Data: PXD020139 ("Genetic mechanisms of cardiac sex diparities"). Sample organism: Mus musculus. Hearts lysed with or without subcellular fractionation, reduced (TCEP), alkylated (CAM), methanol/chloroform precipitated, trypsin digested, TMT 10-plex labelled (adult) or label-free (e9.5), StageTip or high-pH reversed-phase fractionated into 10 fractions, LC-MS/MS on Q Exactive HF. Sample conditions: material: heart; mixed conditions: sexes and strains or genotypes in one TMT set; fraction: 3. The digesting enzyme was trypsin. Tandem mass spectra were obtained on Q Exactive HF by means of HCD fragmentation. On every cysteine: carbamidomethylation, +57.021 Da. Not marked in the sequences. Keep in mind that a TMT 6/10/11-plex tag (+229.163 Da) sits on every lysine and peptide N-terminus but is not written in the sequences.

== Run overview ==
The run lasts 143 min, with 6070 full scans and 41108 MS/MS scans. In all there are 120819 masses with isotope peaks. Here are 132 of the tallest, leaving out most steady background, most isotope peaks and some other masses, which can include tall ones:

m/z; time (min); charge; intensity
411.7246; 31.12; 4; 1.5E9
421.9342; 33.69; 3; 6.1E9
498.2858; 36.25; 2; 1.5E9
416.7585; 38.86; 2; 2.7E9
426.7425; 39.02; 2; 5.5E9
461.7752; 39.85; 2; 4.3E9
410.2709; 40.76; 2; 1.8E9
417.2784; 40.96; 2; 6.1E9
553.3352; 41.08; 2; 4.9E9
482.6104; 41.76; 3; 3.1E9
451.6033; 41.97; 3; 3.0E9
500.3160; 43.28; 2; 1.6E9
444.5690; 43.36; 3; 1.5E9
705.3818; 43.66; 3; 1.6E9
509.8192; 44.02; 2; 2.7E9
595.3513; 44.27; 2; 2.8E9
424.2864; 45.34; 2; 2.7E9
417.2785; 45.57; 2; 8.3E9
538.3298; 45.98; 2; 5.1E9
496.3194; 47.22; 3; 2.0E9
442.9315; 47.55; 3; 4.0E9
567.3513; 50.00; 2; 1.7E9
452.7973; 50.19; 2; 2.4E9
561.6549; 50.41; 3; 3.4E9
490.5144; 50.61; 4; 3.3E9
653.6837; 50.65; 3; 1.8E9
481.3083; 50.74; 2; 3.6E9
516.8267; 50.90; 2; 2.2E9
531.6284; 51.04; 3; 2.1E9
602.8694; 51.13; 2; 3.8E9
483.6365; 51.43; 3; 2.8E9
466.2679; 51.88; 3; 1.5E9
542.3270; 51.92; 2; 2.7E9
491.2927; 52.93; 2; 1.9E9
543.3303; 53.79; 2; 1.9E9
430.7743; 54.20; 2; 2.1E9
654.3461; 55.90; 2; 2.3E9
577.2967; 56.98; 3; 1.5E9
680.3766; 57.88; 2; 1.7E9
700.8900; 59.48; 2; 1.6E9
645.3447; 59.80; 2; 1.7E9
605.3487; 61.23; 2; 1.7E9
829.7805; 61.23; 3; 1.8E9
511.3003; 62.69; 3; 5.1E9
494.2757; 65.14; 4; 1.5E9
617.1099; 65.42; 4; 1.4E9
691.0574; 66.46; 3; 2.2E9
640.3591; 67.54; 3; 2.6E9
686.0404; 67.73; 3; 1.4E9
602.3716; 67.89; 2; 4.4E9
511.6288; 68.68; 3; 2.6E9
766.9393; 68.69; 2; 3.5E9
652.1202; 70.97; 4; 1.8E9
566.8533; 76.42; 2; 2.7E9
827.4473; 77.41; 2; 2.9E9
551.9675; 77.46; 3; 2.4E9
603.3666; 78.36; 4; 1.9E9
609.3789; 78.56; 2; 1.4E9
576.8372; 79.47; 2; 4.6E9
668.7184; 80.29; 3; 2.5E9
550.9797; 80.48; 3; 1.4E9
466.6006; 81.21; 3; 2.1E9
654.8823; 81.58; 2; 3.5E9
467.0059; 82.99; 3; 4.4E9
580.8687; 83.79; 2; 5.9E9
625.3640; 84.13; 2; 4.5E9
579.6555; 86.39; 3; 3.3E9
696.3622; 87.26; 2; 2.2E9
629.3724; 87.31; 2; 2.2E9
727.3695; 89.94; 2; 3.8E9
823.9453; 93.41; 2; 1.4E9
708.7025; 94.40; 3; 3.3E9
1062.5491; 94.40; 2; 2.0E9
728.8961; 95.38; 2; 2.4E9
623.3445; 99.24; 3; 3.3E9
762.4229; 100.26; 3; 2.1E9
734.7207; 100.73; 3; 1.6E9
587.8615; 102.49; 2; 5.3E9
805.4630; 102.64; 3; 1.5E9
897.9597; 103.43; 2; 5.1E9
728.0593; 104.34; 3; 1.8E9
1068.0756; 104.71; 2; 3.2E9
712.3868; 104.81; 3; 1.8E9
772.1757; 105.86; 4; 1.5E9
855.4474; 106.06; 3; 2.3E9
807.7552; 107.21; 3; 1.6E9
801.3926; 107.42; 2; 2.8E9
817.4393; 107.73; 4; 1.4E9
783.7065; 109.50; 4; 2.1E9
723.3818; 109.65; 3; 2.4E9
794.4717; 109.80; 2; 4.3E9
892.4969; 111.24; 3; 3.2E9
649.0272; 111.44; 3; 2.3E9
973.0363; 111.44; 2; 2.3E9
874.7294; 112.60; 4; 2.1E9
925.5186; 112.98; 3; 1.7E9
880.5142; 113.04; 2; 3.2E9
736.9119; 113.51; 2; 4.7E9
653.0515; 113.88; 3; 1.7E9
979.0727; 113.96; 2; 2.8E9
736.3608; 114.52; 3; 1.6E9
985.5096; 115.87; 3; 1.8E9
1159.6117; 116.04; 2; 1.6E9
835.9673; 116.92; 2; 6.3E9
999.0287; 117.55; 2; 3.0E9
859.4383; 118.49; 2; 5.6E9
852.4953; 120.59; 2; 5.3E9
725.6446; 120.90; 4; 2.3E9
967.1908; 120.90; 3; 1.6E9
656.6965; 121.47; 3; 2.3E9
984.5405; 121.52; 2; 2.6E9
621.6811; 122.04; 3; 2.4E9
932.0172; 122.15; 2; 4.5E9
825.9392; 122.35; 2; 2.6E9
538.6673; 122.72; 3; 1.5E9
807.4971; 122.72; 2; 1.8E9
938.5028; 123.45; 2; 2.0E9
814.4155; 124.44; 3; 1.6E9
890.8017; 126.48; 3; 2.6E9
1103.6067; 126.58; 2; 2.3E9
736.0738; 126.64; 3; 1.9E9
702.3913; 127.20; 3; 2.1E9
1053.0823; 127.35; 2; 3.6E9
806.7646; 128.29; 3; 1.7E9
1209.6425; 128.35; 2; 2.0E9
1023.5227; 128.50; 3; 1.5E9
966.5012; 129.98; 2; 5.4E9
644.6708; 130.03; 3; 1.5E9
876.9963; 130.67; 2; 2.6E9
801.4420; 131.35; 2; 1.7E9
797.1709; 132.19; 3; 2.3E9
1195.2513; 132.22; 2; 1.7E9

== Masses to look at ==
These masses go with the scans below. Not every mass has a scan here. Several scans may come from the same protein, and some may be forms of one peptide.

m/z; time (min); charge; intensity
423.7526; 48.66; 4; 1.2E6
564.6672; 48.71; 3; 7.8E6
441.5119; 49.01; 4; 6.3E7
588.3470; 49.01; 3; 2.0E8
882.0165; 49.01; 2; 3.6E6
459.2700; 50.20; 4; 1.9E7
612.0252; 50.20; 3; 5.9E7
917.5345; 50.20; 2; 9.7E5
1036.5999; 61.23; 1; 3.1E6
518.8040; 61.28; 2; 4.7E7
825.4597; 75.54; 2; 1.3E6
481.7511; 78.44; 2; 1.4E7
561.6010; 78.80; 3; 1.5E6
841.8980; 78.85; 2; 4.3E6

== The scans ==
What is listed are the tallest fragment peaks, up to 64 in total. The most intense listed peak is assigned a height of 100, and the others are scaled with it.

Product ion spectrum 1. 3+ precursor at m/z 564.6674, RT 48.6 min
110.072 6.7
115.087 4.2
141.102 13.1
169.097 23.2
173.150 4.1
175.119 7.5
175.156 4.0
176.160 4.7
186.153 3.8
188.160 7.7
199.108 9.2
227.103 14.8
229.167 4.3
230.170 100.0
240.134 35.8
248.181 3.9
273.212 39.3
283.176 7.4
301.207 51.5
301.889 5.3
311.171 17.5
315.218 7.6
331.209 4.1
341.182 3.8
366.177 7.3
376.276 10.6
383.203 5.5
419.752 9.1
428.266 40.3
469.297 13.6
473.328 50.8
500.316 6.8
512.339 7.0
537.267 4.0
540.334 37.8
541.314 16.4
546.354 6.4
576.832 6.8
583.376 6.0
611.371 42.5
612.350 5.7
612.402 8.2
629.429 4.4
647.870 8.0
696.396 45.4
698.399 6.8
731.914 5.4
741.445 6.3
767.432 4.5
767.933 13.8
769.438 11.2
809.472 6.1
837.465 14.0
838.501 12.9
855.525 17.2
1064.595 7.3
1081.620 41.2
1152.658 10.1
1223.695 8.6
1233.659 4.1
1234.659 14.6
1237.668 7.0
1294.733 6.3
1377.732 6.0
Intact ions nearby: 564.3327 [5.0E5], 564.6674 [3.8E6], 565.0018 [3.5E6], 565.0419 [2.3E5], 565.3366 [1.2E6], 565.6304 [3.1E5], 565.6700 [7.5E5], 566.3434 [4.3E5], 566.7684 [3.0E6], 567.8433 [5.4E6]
Peak labels: 141.102 -> internal PA-CO, 169.097 -> internal PA, 199.108 -> internal PE-CO, 227.103 -> internal PE, 230.170 -> tag ion, 240.134 -> internal PAA, 273.212 -> a1+, 301.207 -> b1+, 311.171 -> internal PAAA, 315.218 -> y3++, 376.276 -> y1+, 383.203 -> internal PER, 419.752 -> y5-NH3++, 428.266 -> y5++, 469.297 -> b3+, 473.328 -> y2+, 512.339 -> a4+, 537.267 -> internal PAAAPE, 540.334 -> b4+, 541.314 -> y7++, 576.832 -> y8++, 583.376 -> a5+, 611.371 -> b5+, 612.350 -> y9++, 612.402 -> y3-NH3+, 629.429 -> y3+, 647.870 -> y10++, 696.396 -> y11++, 741.445 -> y4-NH3+, 809.472 -> a7+, 837.465 -> b7+, 838.501 -> y5-NH3+, 855.525 -> y5+, 1064.595 -> y7-NH3+, 1081.620 -> y7+, 1152.658 -> y8+, 1223.695 -> y9+, 1294.733 -> y10+
Best hit: APAAAPEPERPK (prob. 0.99)

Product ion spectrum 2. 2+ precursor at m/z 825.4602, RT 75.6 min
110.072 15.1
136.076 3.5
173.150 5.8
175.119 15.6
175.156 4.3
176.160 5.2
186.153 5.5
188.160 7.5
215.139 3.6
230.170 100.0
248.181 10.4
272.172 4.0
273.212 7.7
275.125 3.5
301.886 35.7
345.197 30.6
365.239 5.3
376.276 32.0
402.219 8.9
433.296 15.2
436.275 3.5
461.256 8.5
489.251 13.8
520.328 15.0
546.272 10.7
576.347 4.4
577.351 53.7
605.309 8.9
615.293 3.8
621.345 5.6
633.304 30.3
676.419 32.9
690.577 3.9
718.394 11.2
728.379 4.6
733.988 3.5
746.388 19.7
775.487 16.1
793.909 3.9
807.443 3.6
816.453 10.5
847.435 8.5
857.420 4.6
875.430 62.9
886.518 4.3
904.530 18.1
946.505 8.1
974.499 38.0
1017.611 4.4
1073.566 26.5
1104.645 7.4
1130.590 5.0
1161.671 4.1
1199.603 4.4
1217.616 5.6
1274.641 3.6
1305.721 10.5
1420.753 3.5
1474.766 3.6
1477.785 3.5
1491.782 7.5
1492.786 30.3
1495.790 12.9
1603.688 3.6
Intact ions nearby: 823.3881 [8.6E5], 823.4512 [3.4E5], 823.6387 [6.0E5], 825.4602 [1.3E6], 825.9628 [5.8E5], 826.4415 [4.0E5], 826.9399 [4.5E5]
Peak labels: 230.170 -> tag ion, 345.197 -> b1+, 376.276 -> y1+, 402.219 -> b2+, 433.296 -> y2+, 461.256 -> a3+, 489.251 -> b3+, 520.328 -> y3+, 546.272 -> b4+, 577.351 -> y4+, 605.309 -> a5+, 615.293 -> b5-H2O+, 633.304 -> b5+, 676.419 -> y5+, 718.394 -> a6+, 728.379 -> b6-H2O+, 746.388 -> b6+, 775.487 -> y6+, 816.453 -> p-H2O++, 847.435 -> a7+, 857.420 -> b7-H2O+, 875.430 -> b7+, 886.518 -> y7-H2O+, 904.530 -> y7+, 946.505 -> a8+, 974.499 -> b8+, 1017.611 -> y8+, 1073.566 -> b9+, 1104.645 -> y9+, 1130.590 -> b10+, 1161.671 -> y10+, 1199.603 -> b11-H2O+, 1217.616 -> b11+, 1274.641 -> b12+, 1305.721 -> y12+
Best hit: DGSGSIEVVGSGK (prob. 0.99)

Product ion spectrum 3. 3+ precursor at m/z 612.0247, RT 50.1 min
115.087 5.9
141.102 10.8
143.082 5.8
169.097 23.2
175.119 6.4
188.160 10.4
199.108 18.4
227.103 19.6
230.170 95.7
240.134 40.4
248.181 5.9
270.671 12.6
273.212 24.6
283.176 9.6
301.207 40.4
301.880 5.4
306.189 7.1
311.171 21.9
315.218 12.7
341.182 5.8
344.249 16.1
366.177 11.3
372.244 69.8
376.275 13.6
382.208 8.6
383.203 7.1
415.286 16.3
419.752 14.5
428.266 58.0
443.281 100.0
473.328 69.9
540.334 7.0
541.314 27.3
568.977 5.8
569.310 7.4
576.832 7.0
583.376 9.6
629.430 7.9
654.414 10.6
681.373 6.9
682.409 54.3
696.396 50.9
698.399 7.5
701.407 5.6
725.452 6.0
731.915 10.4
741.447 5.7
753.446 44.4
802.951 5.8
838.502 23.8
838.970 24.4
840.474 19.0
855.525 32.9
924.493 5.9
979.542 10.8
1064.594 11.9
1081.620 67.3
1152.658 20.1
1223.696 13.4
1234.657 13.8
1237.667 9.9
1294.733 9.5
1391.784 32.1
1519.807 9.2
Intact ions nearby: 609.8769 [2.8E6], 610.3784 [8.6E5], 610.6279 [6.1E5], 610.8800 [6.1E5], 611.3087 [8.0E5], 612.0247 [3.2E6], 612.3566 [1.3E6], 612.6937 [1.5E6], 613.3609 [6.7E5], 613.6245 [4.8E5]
Compared with scan 1, this peptide measures about 142.07 Da heavier. Shared peaks include scan 1's y5++, y7+, y7++, y8+, y8++, y9+, y10+ and y11++. Moved by the same mass: that scan's b4+ to 682.409 (b6+ here), b5+ to 753.446 (b7+ here), b7+ to 979.542 (b9+ here).
Peak labels: 115.087 -> internal AA-CO, 141.102 -> internal AP-CO, 143.082 -> internal AA, 169.097 -> internal AP, 199.108 -> internal PE-CO, 227.103 -> internal PE, 230.170 -> tag ion, 240.134 -> internal AAP, 273.212 -> a1+, 301.207 -> b1+, 311.171 -> internal AAPA, 315.218 -> y3++, 344.249 -> a2+, 372.244 -> b2+, 376.275 -> y1+, 383.203 -> internal PER, 415.286 -> a3+, 419.752 -> y5-NH3++, 428.266 -> y5++, 443.281 -> b3+, 473.328 -> y2+, 540.334 -> b4+, 541.314 -> y7++, 576.832 -> y8++, 629.430 -> y3+, 654.414 -> a6+, 681.373 -> b12++, 682.409 -> b6+, 696.396 -> y11++, 725.452 -> a7+, 731.915 -> y12++, 741.447 -> y4-NH3+, 753.446 -> b7+, 838.502 -> y5-NH3+, 855.525 -> y5+, 979.542 -> b9+, 1064.594 -> y7-NH3+, 1081.620 -> y7+, 1152.658 -> y8+, 1223.696 -> y9+, 1294.733 -> y10+, 1391.784 -> y11+
Best hit: AAAPAAAPEPERPK (prob. 0.99)

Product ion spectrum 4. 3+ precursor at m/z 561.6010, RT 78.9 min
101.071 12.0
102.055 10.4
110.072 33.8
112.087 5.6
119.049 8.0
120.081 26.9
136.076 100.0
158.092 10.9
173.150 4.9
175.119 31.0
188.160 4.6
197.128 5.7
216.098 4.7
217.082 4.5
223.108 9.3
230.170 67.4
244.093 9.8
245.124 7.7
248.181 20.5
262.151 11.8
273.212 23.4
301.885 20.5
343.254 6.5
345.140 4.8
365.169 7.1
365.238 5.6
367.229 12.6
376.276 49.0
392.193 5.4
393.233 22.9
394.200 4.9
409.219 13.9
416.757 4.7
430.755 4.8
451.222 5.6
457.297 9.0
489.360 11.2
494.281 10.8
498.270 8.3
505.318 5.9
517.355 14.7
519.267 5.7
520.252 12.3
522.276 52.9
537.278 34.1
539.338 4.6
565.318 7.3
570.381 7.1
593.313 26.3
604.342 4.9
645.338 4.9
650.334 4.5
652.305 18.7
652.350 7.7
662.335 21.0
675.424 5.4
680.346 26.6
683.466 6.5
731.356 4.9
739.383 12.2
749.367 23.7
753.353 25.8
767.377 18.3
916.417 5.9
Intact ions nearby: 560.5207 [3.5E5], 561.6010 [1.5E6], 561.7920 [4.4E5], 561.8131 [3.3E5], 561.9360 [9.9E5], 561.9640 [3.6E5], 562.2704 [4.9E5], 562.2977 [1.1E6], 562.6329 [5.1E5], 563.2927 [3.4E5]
Peak labels: 101.071 -> immonium Q, 102.055 -> immonium E, 112.087 -> immonium R-NH3, 120.081 -> immonium F, 136.076 -> immonium Y, 158.092 -> y1-NH3+, 175.119 -> y1+, 216.098 -> internal DQ-CO, 217.082 -> internal TD, 230.170 -> tag ion, 244.093 -> internal DQ, 245.124 -> y2-NH3+, 262.151 -> y2+, 345.140 -> internal TDQ, 365.238 -> a1+, 392.193 -> y3-NH3+, 393.233 -> b1+, 409.219 -> y3+, 494.281 -> a2+, 519.267 -> y4-H2O+, 520.252 -> y4-NH3+, 522.276 -> b2+, 537.278 -> y4+, 565.318 -> a3+, 593.313 -> b3+, 652.305 -> y5+, 652.350 -> a4+, 662.335 -> b4-H2O+, 680.346 -> b4+, 739.383 -> a5+, 749.367 -> b5-H2O+, 753.353 -> y6+, 767.377 -> b5+, 916.417 -> y7+
Best hit: YEASSYTDQFSR (prob. 0.99)

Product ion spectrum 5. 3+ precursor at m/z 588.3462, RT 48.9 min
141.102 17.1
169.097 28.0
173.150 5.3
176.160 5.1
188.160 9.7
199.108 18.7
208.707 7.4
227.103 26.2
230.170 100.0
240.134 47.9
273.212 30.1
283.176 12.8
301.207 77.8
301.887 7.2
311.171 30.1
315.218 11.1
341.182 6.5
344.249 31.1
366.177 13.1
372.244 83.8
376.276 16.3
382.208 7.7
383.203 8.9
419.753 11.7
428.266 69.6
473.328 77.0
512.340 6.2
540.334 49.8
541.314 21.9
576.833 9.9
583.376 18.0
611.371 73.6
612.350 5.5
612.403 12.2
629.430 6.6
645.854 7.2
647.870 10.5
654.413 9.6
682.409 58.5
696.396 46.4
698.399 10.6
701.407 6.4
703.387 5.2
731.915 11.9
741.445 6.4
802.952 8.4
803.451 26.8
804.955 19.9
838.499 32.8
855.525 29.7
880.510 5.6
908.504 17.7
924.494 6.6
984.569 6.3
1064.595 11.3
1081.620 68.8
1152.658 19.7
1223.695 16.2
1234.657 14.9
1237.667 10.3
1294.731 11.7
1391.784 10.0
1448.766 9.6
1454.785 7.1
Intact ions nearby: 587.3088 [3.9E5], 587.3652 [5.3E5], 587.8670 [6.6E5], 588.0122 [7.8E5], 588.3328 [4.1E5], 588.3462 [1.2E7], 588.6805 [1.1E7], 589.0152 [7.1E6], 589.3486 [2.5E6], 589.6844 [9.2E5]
Compared with scan 3, this peptide measures about 71.04 Da lighter. The peaks in common include that scan's y7++, y8+, y8++, y9+, y10+, y11+, y11++ and y12++. Shifted by that mass, divided by the ion's charge: that scan's b6+ to 611.371 (b5+ here), b7+ to 682.409 (b6+ here), b9+ to 908.504 (b8+ here), b12++ to 645.854 (b11++ here).
Peak labels: 141.102 -> internal AP-CO, 169.097 -> internal AP, 199.108 -> internal PE-CO, 227.103 -> internal PE, 230.170 -> tag ion, 240.134 -> internal APA, 273.212 -> a1+, 301.207 -> b1+, 311.171 -> internal APAA, 315.218 -> y3++, 344.249 -> a2+, 372.244 -> b2+, 376.276 -> y1+, 383.203 -> internal PER, 419.753 -> y5-NH3++, 428.266 -> y5++, 473.328 -> y2+, 512.340 -> a4+, 540.334 -> b4+, 541.314 -> y7++, 576.833 -> y8++, 583.376 -> a5+, 611.371 -> b5+, 612.350 -> y9++, 612.403 -> y3-NH3+, 629.430 -> y3+, 645.854 -> b11++, 647.870 -> y10++, 654.413 -> a6+, 682.409 -> b6+, 696.396 -> y11++, 731.915 -> y12++, 741.445 -> y4-NH3+, 838.499 -> y5-NH3+, 855.525 -> y5+, 880.510 -> a8+, 908.504 -> b8+, 984.569 -> y6+, 1064.595 -> y7-NH3+, 1081.620 -> y7+, 1152.658 -> y8+, 1223.695 -> y9+, 1294.731 -> y10+, 1391.784 -> y11+
Best hit: AAPAAAPEPERPK (prob. 0.99)

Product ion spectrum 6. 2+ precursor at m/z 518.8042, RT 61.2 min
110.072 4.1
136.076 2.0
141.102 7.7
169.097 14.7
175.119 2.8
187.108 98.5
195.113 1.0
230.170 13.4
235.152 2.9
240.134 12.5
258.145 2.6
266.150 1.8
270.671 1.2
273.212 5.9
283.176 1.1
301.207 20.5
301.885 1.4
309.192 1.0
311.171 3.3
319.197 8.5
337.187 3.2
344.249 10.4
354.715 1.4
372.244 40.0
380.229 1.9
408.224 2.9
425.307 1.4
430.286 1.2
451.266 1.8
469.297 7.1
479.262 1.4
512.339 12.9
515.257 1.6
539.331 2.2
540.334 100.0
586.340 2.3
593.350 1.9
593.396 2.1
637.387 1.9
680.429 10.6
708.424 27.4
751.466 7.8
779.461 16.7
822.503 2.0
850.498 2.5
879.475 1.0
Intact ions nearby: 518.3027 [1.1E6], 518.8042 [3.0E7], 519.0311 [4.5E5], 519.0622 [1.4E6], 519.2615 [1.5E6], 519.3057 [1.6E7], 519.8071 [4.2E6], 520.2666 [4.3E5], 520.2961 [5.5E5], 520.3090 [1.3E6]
Peak labels: 169.097 -> y2-H2O+, 187.108 -> y2+, 230.170 -> tag ion, 240.134 -> y3-H2O+, 258.145 -> y3+, 266.150 -> internal PAP, 273.212 -> a1+, 301.207 -> b1+, 311.171 -> y4-H2O+, 337.187 -> internal APAP, 344.249 -> a2+, 372.244 -> b2+, 408.224 -> internal PAPAA, 469.297 -> b3+, 479.262 -> internal PAPAAA, 512.339 -> a4+, 540.334 -> b4+, 637.387 -> b5+, 680.429 -> a6+, 708.424 -> b6+, 751.466 -> a7+, 779.461 -> b7+, 822.503 -> a8+, 850.498 -> b8+
Best hit: AAPAPAAAPA (prob. 0.99)

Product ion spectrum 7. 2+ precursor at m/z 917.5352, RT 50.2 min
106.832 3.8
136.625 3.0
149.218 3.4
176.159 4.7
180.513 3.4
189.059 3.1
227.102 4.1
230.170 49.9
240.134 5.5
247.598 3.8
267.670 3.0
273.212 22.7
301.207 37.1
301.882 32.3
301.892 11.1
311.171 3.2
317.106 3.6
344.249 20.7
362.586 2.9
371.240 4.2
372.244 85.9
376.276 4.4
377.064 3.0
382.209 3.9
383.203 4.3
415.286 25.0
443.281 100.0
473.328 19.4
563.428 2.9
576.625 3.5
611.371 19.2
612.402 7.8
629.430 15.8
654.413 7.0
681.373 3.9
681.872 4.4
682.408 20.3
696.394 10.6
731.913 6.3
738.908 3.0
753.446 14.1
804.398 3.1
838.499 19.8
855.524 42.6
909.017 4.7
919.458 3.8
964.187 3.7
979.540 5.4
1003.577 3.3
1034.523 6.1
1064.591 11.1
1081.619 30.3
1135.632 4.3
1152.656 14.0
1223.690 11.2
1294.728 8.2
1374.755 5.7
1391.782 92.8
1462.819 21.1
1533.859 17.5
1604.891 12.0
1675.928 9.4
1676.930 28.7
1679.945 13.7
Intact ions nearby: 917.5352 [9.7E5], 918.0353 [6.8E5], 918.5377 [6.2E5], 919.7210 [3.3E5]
The same neutral mass as scan 3, at another charge and at about the same time. The peaks in common include that scan's y5+, y7+, y8+, y9+, y10+, y11+, y11++ and y12++.
Peak labels: 227.102 -> internal PE, 230.170 -> tag ion, 240.134 -> internal AAP, 273.212 -> a1+, 301.207 -> b1+, 311.171 -> internal AAPA, 344.249 -> a2+, 372.244 -> b2+, 376.276 -> y1+, 383.203 -> internal PER, 415.286 -> a3+, 443.281 -> b3+, 473.328 -> y2+, 611.371 -> b5+, 612.402 -> y3-NH3+, 629.430 -> y3+, 654.413 -> a6+, 681.373 -> b12++, 681.872 -> b12++ isotope, 682.408 -> b6+, 696.394 -> y11++, 731.913 -> y12++, 753.446 -> b7+, 838.499 -> y5-NH3+, 855.524 -> y5+, 909.017 -> p-NH3++, 979.540 -> b9+, 1064.591 -> y7-NH3+, 1081.619 -> y7+, 1135.632 -> y8-NH3+, 1152.656 -> y8+, 1223.690 -> y9+, 1294.728 -> y10+, 1374.755 -> y11-NH3+, 1391.782 -> y11+, 1462.819 -> y12+, 1533.859 -> y13+
Best hit: AAAPAAAPEPERPK (prob. 0.99)

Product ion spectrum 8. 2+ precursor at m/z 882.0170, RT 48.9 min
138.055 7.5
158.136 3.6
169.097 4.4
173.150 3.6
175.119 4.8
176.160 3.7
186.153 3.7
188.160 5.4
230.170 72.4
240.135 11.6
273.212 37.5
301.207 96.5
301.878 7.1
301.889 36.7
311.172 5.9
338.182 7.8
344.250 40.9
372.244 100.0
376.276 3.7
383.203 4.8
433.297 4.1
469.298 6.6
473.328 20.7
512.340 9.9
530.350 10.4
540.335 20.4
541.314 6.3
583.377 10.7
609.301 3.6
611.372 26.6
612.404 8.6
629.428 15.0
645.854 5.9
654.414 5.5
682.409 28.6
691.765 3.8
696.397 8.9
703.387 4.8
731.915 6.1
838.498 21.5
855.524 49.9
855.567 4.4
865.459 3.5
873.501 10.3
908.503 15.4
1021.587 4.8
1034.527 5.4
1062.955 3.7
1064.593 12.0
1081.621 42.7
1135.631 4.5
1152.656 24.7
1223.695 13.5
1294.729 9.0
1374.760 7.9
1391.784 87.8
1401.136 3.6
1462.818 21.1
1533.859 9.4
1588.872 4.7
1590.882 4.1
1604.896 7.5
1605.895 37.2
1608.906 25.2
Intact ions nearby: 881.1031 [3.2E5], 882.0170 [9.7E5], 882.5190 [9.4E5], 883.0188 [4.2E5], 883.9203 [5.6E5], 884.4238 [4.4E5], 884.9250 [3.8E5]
The same neutral mass as scan 5, at another charge and at about the same time. Shared peaks include scan 5's y7+, y7++, y8+, y9+, y10+, y11+, y11++ and y12++.
Peak labels: 169.097 -> internal AP, 230.170 -> tag ion, 240.135 -> internal APA, 273.212 -> a1+, 301.207 -> b1+, 311.172 -> internal APAA, 344.250 -> a2+, 372.244 -> b2+, 376.276 -> y1+, 383.203 -> internal PER, 469.298 -> b3+, 473.328 -> y2+, 512.340 -> a4+, 540.335 -> b4+, 541.314 -> y7++, 583.377 -> a5+, 609.301 -> internal PEPER, 611.372 -> b5+, 612.404 -> y3-NH3+, 629.428 -> y3+, 645.854 -> b11++, 654.414 -> a6+, 682.409 -> b6+, 696.397 -> y11++, 731.915 -> y12++, 838.498 -> y5-NH3+, 855.524 -> y5+, 873.501 -> p-NH3++, 908.503 -> b8+, 1064.593 -> y7-NH3+, 1081.621 -> y7+, 1135.631 -> y8-NH3+, 1152.656 -> y8+, 1223.695 -> y9+, 1294.729 -> y10+, 1374.760 -> y11-NH3+, 1391.784 -> y11+, 1462.818 -> y12+
Best hit: AAPAAAPEPERPK (prob. 0.99)

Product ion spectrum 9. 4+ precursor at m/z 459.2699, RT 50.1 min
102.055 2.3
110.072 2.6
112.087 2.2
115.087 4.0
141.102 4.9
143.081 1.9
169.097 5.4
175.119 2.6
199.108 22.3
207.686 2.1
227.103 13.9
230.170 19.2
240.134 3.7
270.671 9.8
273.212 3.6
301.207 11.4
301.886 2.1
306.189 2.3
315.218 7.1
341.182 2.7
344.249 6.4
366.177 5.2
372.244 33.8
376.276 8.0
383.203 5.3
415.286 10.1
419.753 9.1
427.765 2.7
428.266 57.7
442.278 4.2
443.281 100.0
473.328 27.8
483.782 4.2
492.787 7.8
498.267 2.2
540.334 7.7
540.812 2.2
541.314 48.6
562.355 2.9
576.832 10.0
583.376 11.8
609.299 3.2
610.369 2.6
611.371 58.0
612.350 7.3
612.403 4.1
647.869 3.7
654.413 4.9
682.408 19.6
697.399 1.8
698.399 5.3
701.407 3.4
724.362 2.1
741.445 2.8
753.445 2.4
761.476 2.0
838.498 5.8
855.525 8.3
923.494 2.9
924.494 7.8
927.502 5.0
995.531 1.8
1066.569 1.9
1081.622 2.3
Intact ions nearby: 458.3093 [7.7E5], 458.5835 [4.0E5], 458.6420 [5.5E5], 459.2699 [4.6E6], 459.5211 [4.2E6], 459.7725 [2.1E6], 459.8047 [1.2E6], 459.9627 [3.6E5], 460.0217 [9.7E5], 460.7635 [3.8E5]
Same neutral mass as scan 3, in a different charge state and at about the same time. Recurring here: that scan's y1+, y2+, y3++, y5+, y5++, y7+, y7++ and y8++.
Peak labels: 102.055 -> immonium E, 112.087 -> immonium R-NH3, 115.087 -> internal AA-CO, 141.102 -> internal AP-CO, 143.081 -> internal AA, 169.097 -> internal AP, 199.108 -> internal PE-CO, 227.103 -> internal PE, 230.170 -> tag ion, 240.134 -> internal AAP, 273.212 -> a1+, 301.207 -> b1+, 315.218 -> y3++, 344.249 -> a2+, 372.244 -> b2+, 376.276 -> y1+, 383.203 -> internal PER, 415.286 -> a3+, 419.753 -> y5-NH3++, 428.266 -> y5++, 443.281 -> b3+, 473.328 -> y2+, 483.782 -> y6-H2O++, 492.787 -> y6++, 540.334 -> b4+, 541.314 -> y7++, 576.832 -> y8++, 583.376 -> a5+, 609.299 -> internal PEPER, 611.371 -> b5+, 612.350 -> y9++, 612.403 -> y3-NH3+, 647.869 -> y10++, 654.413 -> a6+, 682.408 -> b6+, 741.445 -> y4-NH3+, 753.445 -> b7+, 838.498 -> y5-NH3+, 855.525 -> y5+, 1081.622 -> y7+
Best hit: AAAPAAAPEPERPK (prob. 0.99)

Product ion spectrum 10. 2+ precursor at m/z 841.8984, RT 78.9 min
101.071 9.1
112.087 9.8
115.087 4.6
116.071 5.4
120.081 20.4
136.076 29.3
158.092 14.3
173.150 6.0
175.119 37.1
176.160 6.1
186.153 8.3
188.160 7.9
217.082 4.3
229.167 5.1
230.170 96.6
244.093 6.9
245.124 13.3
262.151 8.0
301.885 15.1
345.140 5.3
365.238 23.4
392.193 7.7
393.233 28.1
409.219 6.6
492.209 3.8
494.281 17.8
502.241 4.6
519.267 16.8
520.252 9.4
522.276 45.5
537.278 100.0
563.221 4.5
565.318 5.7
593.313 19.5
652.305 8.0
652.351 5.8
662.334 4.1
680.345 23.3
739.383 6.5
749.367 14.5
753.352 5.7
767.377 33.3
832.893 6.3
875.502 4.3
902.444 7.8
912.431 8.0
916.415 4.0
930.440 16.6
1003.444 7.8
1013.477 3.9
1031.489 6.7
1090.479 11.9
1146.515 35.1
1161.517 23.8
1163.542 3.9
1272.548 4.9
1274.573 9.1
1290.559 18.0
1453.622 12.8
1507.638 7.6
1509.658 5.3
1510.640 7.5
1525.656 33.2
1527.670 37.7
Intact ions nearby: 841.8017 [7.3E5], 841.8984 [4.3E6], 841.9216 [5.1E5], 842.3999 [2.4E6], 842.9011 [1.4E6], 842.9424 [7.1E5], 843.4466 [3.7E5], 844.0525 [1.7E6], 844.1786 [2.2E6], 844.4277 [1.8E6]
Same neutral mass as scan 4, in a different charge state and at about the same time. The peaks in common include scan 4's b5+, y1+, y2+, y3+, y4+, y5+, y6+ and y7+.
Peak labels: 101.071 -> immonium Q, 112.087 -> immonium R-NH3, 120.081 -> immonium F, 136.076 -> immonium Y, 158.092 -> y1-NH3+, 175.119 -> y1+, 217.082 -> internal TD, 230.170 -> tag ion, 244.093 -> internal DQ, 245.124 -> y2-NH3+, 262.151 -> y2+, 345.140 -> internal TDQ, 365.238 -> a1+, 392.193 -> y3-NH3+, 393.233 -> b1+, 409.219 -> y3+, 492.209 -> internal TDQF, 494.281 -> a2+, 519.267 -> y4-H2O+, 520.252 -> y4-NH3+, 522.276 -> b2+, 537.278 -> y4+, 565.318 -> a3+, 593.313 -> b3+, 652.305 -> y5+, 652.351 -> a4+, 662.334 -> b4-H2O+, 680.345 -> b4+, 739.383 -> a5+, 749.367 -> b5-H2O+, 753.352 -> y6+, 767.377 -> b5+, 832.893 -> p-H2O++, 902.444 -> a6+, 912.431 -> b6-H2O+, 916.415 -> y7+, 930.440 -> b6+, 1003.444 -> y8+, 1013.477 -> b7-H2O+, 1031.489 -> b7+, 1090.479 -> y9+, 1146.515 -> b8+, 1161.517 -> y10+, 1272.548 -> y11-H2O+, 1274.573 -> b9+, 1290.559 -> y11+
Best hit: YEASSYTDQFSR (prob. 0.99)

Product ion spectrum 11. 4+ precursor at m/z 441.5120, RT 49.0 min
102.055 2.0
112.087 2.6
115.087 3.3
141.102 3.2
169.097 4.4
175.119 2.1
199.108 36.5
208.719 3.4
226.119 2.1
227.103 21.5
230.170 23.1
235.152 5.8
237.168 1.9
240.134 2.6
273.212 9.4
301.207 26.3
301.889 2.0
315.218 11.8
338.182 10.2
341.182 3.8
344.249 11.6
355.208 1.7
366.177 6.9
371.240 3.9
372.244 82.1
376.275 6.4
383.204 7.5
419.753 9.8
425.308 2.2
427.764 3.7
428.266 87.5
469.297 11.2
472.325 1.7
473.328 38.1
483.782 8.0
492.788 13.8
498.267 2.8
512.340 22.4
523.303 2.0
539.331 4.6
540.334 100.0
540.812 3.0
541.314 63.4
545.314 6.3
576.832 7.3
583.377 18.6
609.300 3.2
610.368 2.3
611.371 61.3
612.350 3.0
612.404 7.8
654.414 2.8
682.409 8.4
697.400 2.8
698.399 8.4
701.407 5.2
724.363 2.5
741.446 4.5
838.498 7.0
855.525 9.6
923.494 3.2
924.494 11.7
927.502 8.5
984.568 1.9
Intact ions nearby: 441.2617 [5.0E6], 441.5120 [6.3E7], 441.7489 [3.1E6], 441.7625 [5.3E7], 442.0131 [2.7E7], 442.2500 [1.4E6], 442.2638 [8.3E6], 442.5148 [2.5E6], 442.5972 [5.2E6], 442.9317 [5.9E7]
The same neutral mass as scan 8, at another charge and at about the same time. The peaks in common include scan 8's b3+, b4+, b5+, b6+, y1+, y2+, y5+ and y7++.
Peak labels: 102.055 -> immonium E, 112.087 -> immonium R-NH3, 141.102 -> internal AP-CO, 169.097 -> internal AP, 199.108 -> internal PE-CO, 227.103 -> internal PE, 230.170 -> tag ion, 237.168 -> y2++, 240.134 -> internal APA, 273.212 -> a1+, 301.207 -> b1+, 315.218 -> y3++, 344.249 -> a2+, 372.244 -> b2+, 376.275 -> y1+, 383.204 -> internal PER, 419.753 -> y5-NH3++, 428.266 -> y5++, 469.297 -> b3+, 473.328 -> y2+, 483.782 -> y6-H2O++, 492.788 -> y6++, 512.340 -> a4+, 540.334 -> b4+, 541.314 -> y7++, 576.832 -> y8++, 583.377 -> a5+, 609.300 -> internal PEPER, 611.371 -> b5+, 612.350 -> y9++, 612.404 -> y3-NH3+, 654.414 -> a6+, 682.409 -> b6+, 741.446 -> y4-NH3+, 838.498 -> y5-NH3+, 855.525 -> y5+, 984.568 -> y6+
Best hit: AAPAAAPEPERPK (prob. 0.99)

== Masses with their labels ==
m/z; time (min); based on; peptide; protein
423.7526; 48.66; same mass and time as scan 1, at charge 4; APAAAPEPERPK; Myl3
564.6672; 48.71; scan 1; APAAAPEPERPK; Myl3
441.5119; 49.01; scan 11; AAPAAAPEPERPK; Myl3
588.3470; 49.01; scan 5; AAPAAAPEPERPK; Myl3
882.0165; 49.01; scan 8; AAPAAAPEPERPK; Myl3
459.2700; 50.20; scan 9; AAAPAAAPEPERPK; Myl3
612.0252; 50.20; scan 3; AAAPAAAPEPERPK; Myl3
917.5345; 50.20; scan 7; AAAPAAAPEPERPK; Myl3
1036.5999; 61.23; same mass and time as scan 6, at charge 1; AAPAPAAAPA; Myl3 (or a close relative)
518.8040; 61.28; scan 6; AAPAPAAAPA; Myl3 (or a close relative)
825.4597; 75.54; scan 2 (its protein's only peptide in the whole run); DGSGSIEVVGSGK; Ifi204 (rests on one peptide)
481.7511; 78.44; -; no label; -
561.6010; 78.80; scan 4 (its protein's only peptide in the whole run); YEASSYTDQFSR; Tjp1 (rests on one peptide)
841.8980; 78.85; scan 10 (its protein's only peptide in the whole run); YEASSYTDQFSR; Tjp1 (rests on one peptide)

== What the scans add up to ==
- Scans 1, 3, 5, 6, 7, 8, 9 and 11: 4 peptides of Myosin light chain 3 (Myl3, P09542). These scans cover residues 20-42 of its 204 residues. 1 of the peptides could also come from a close relative.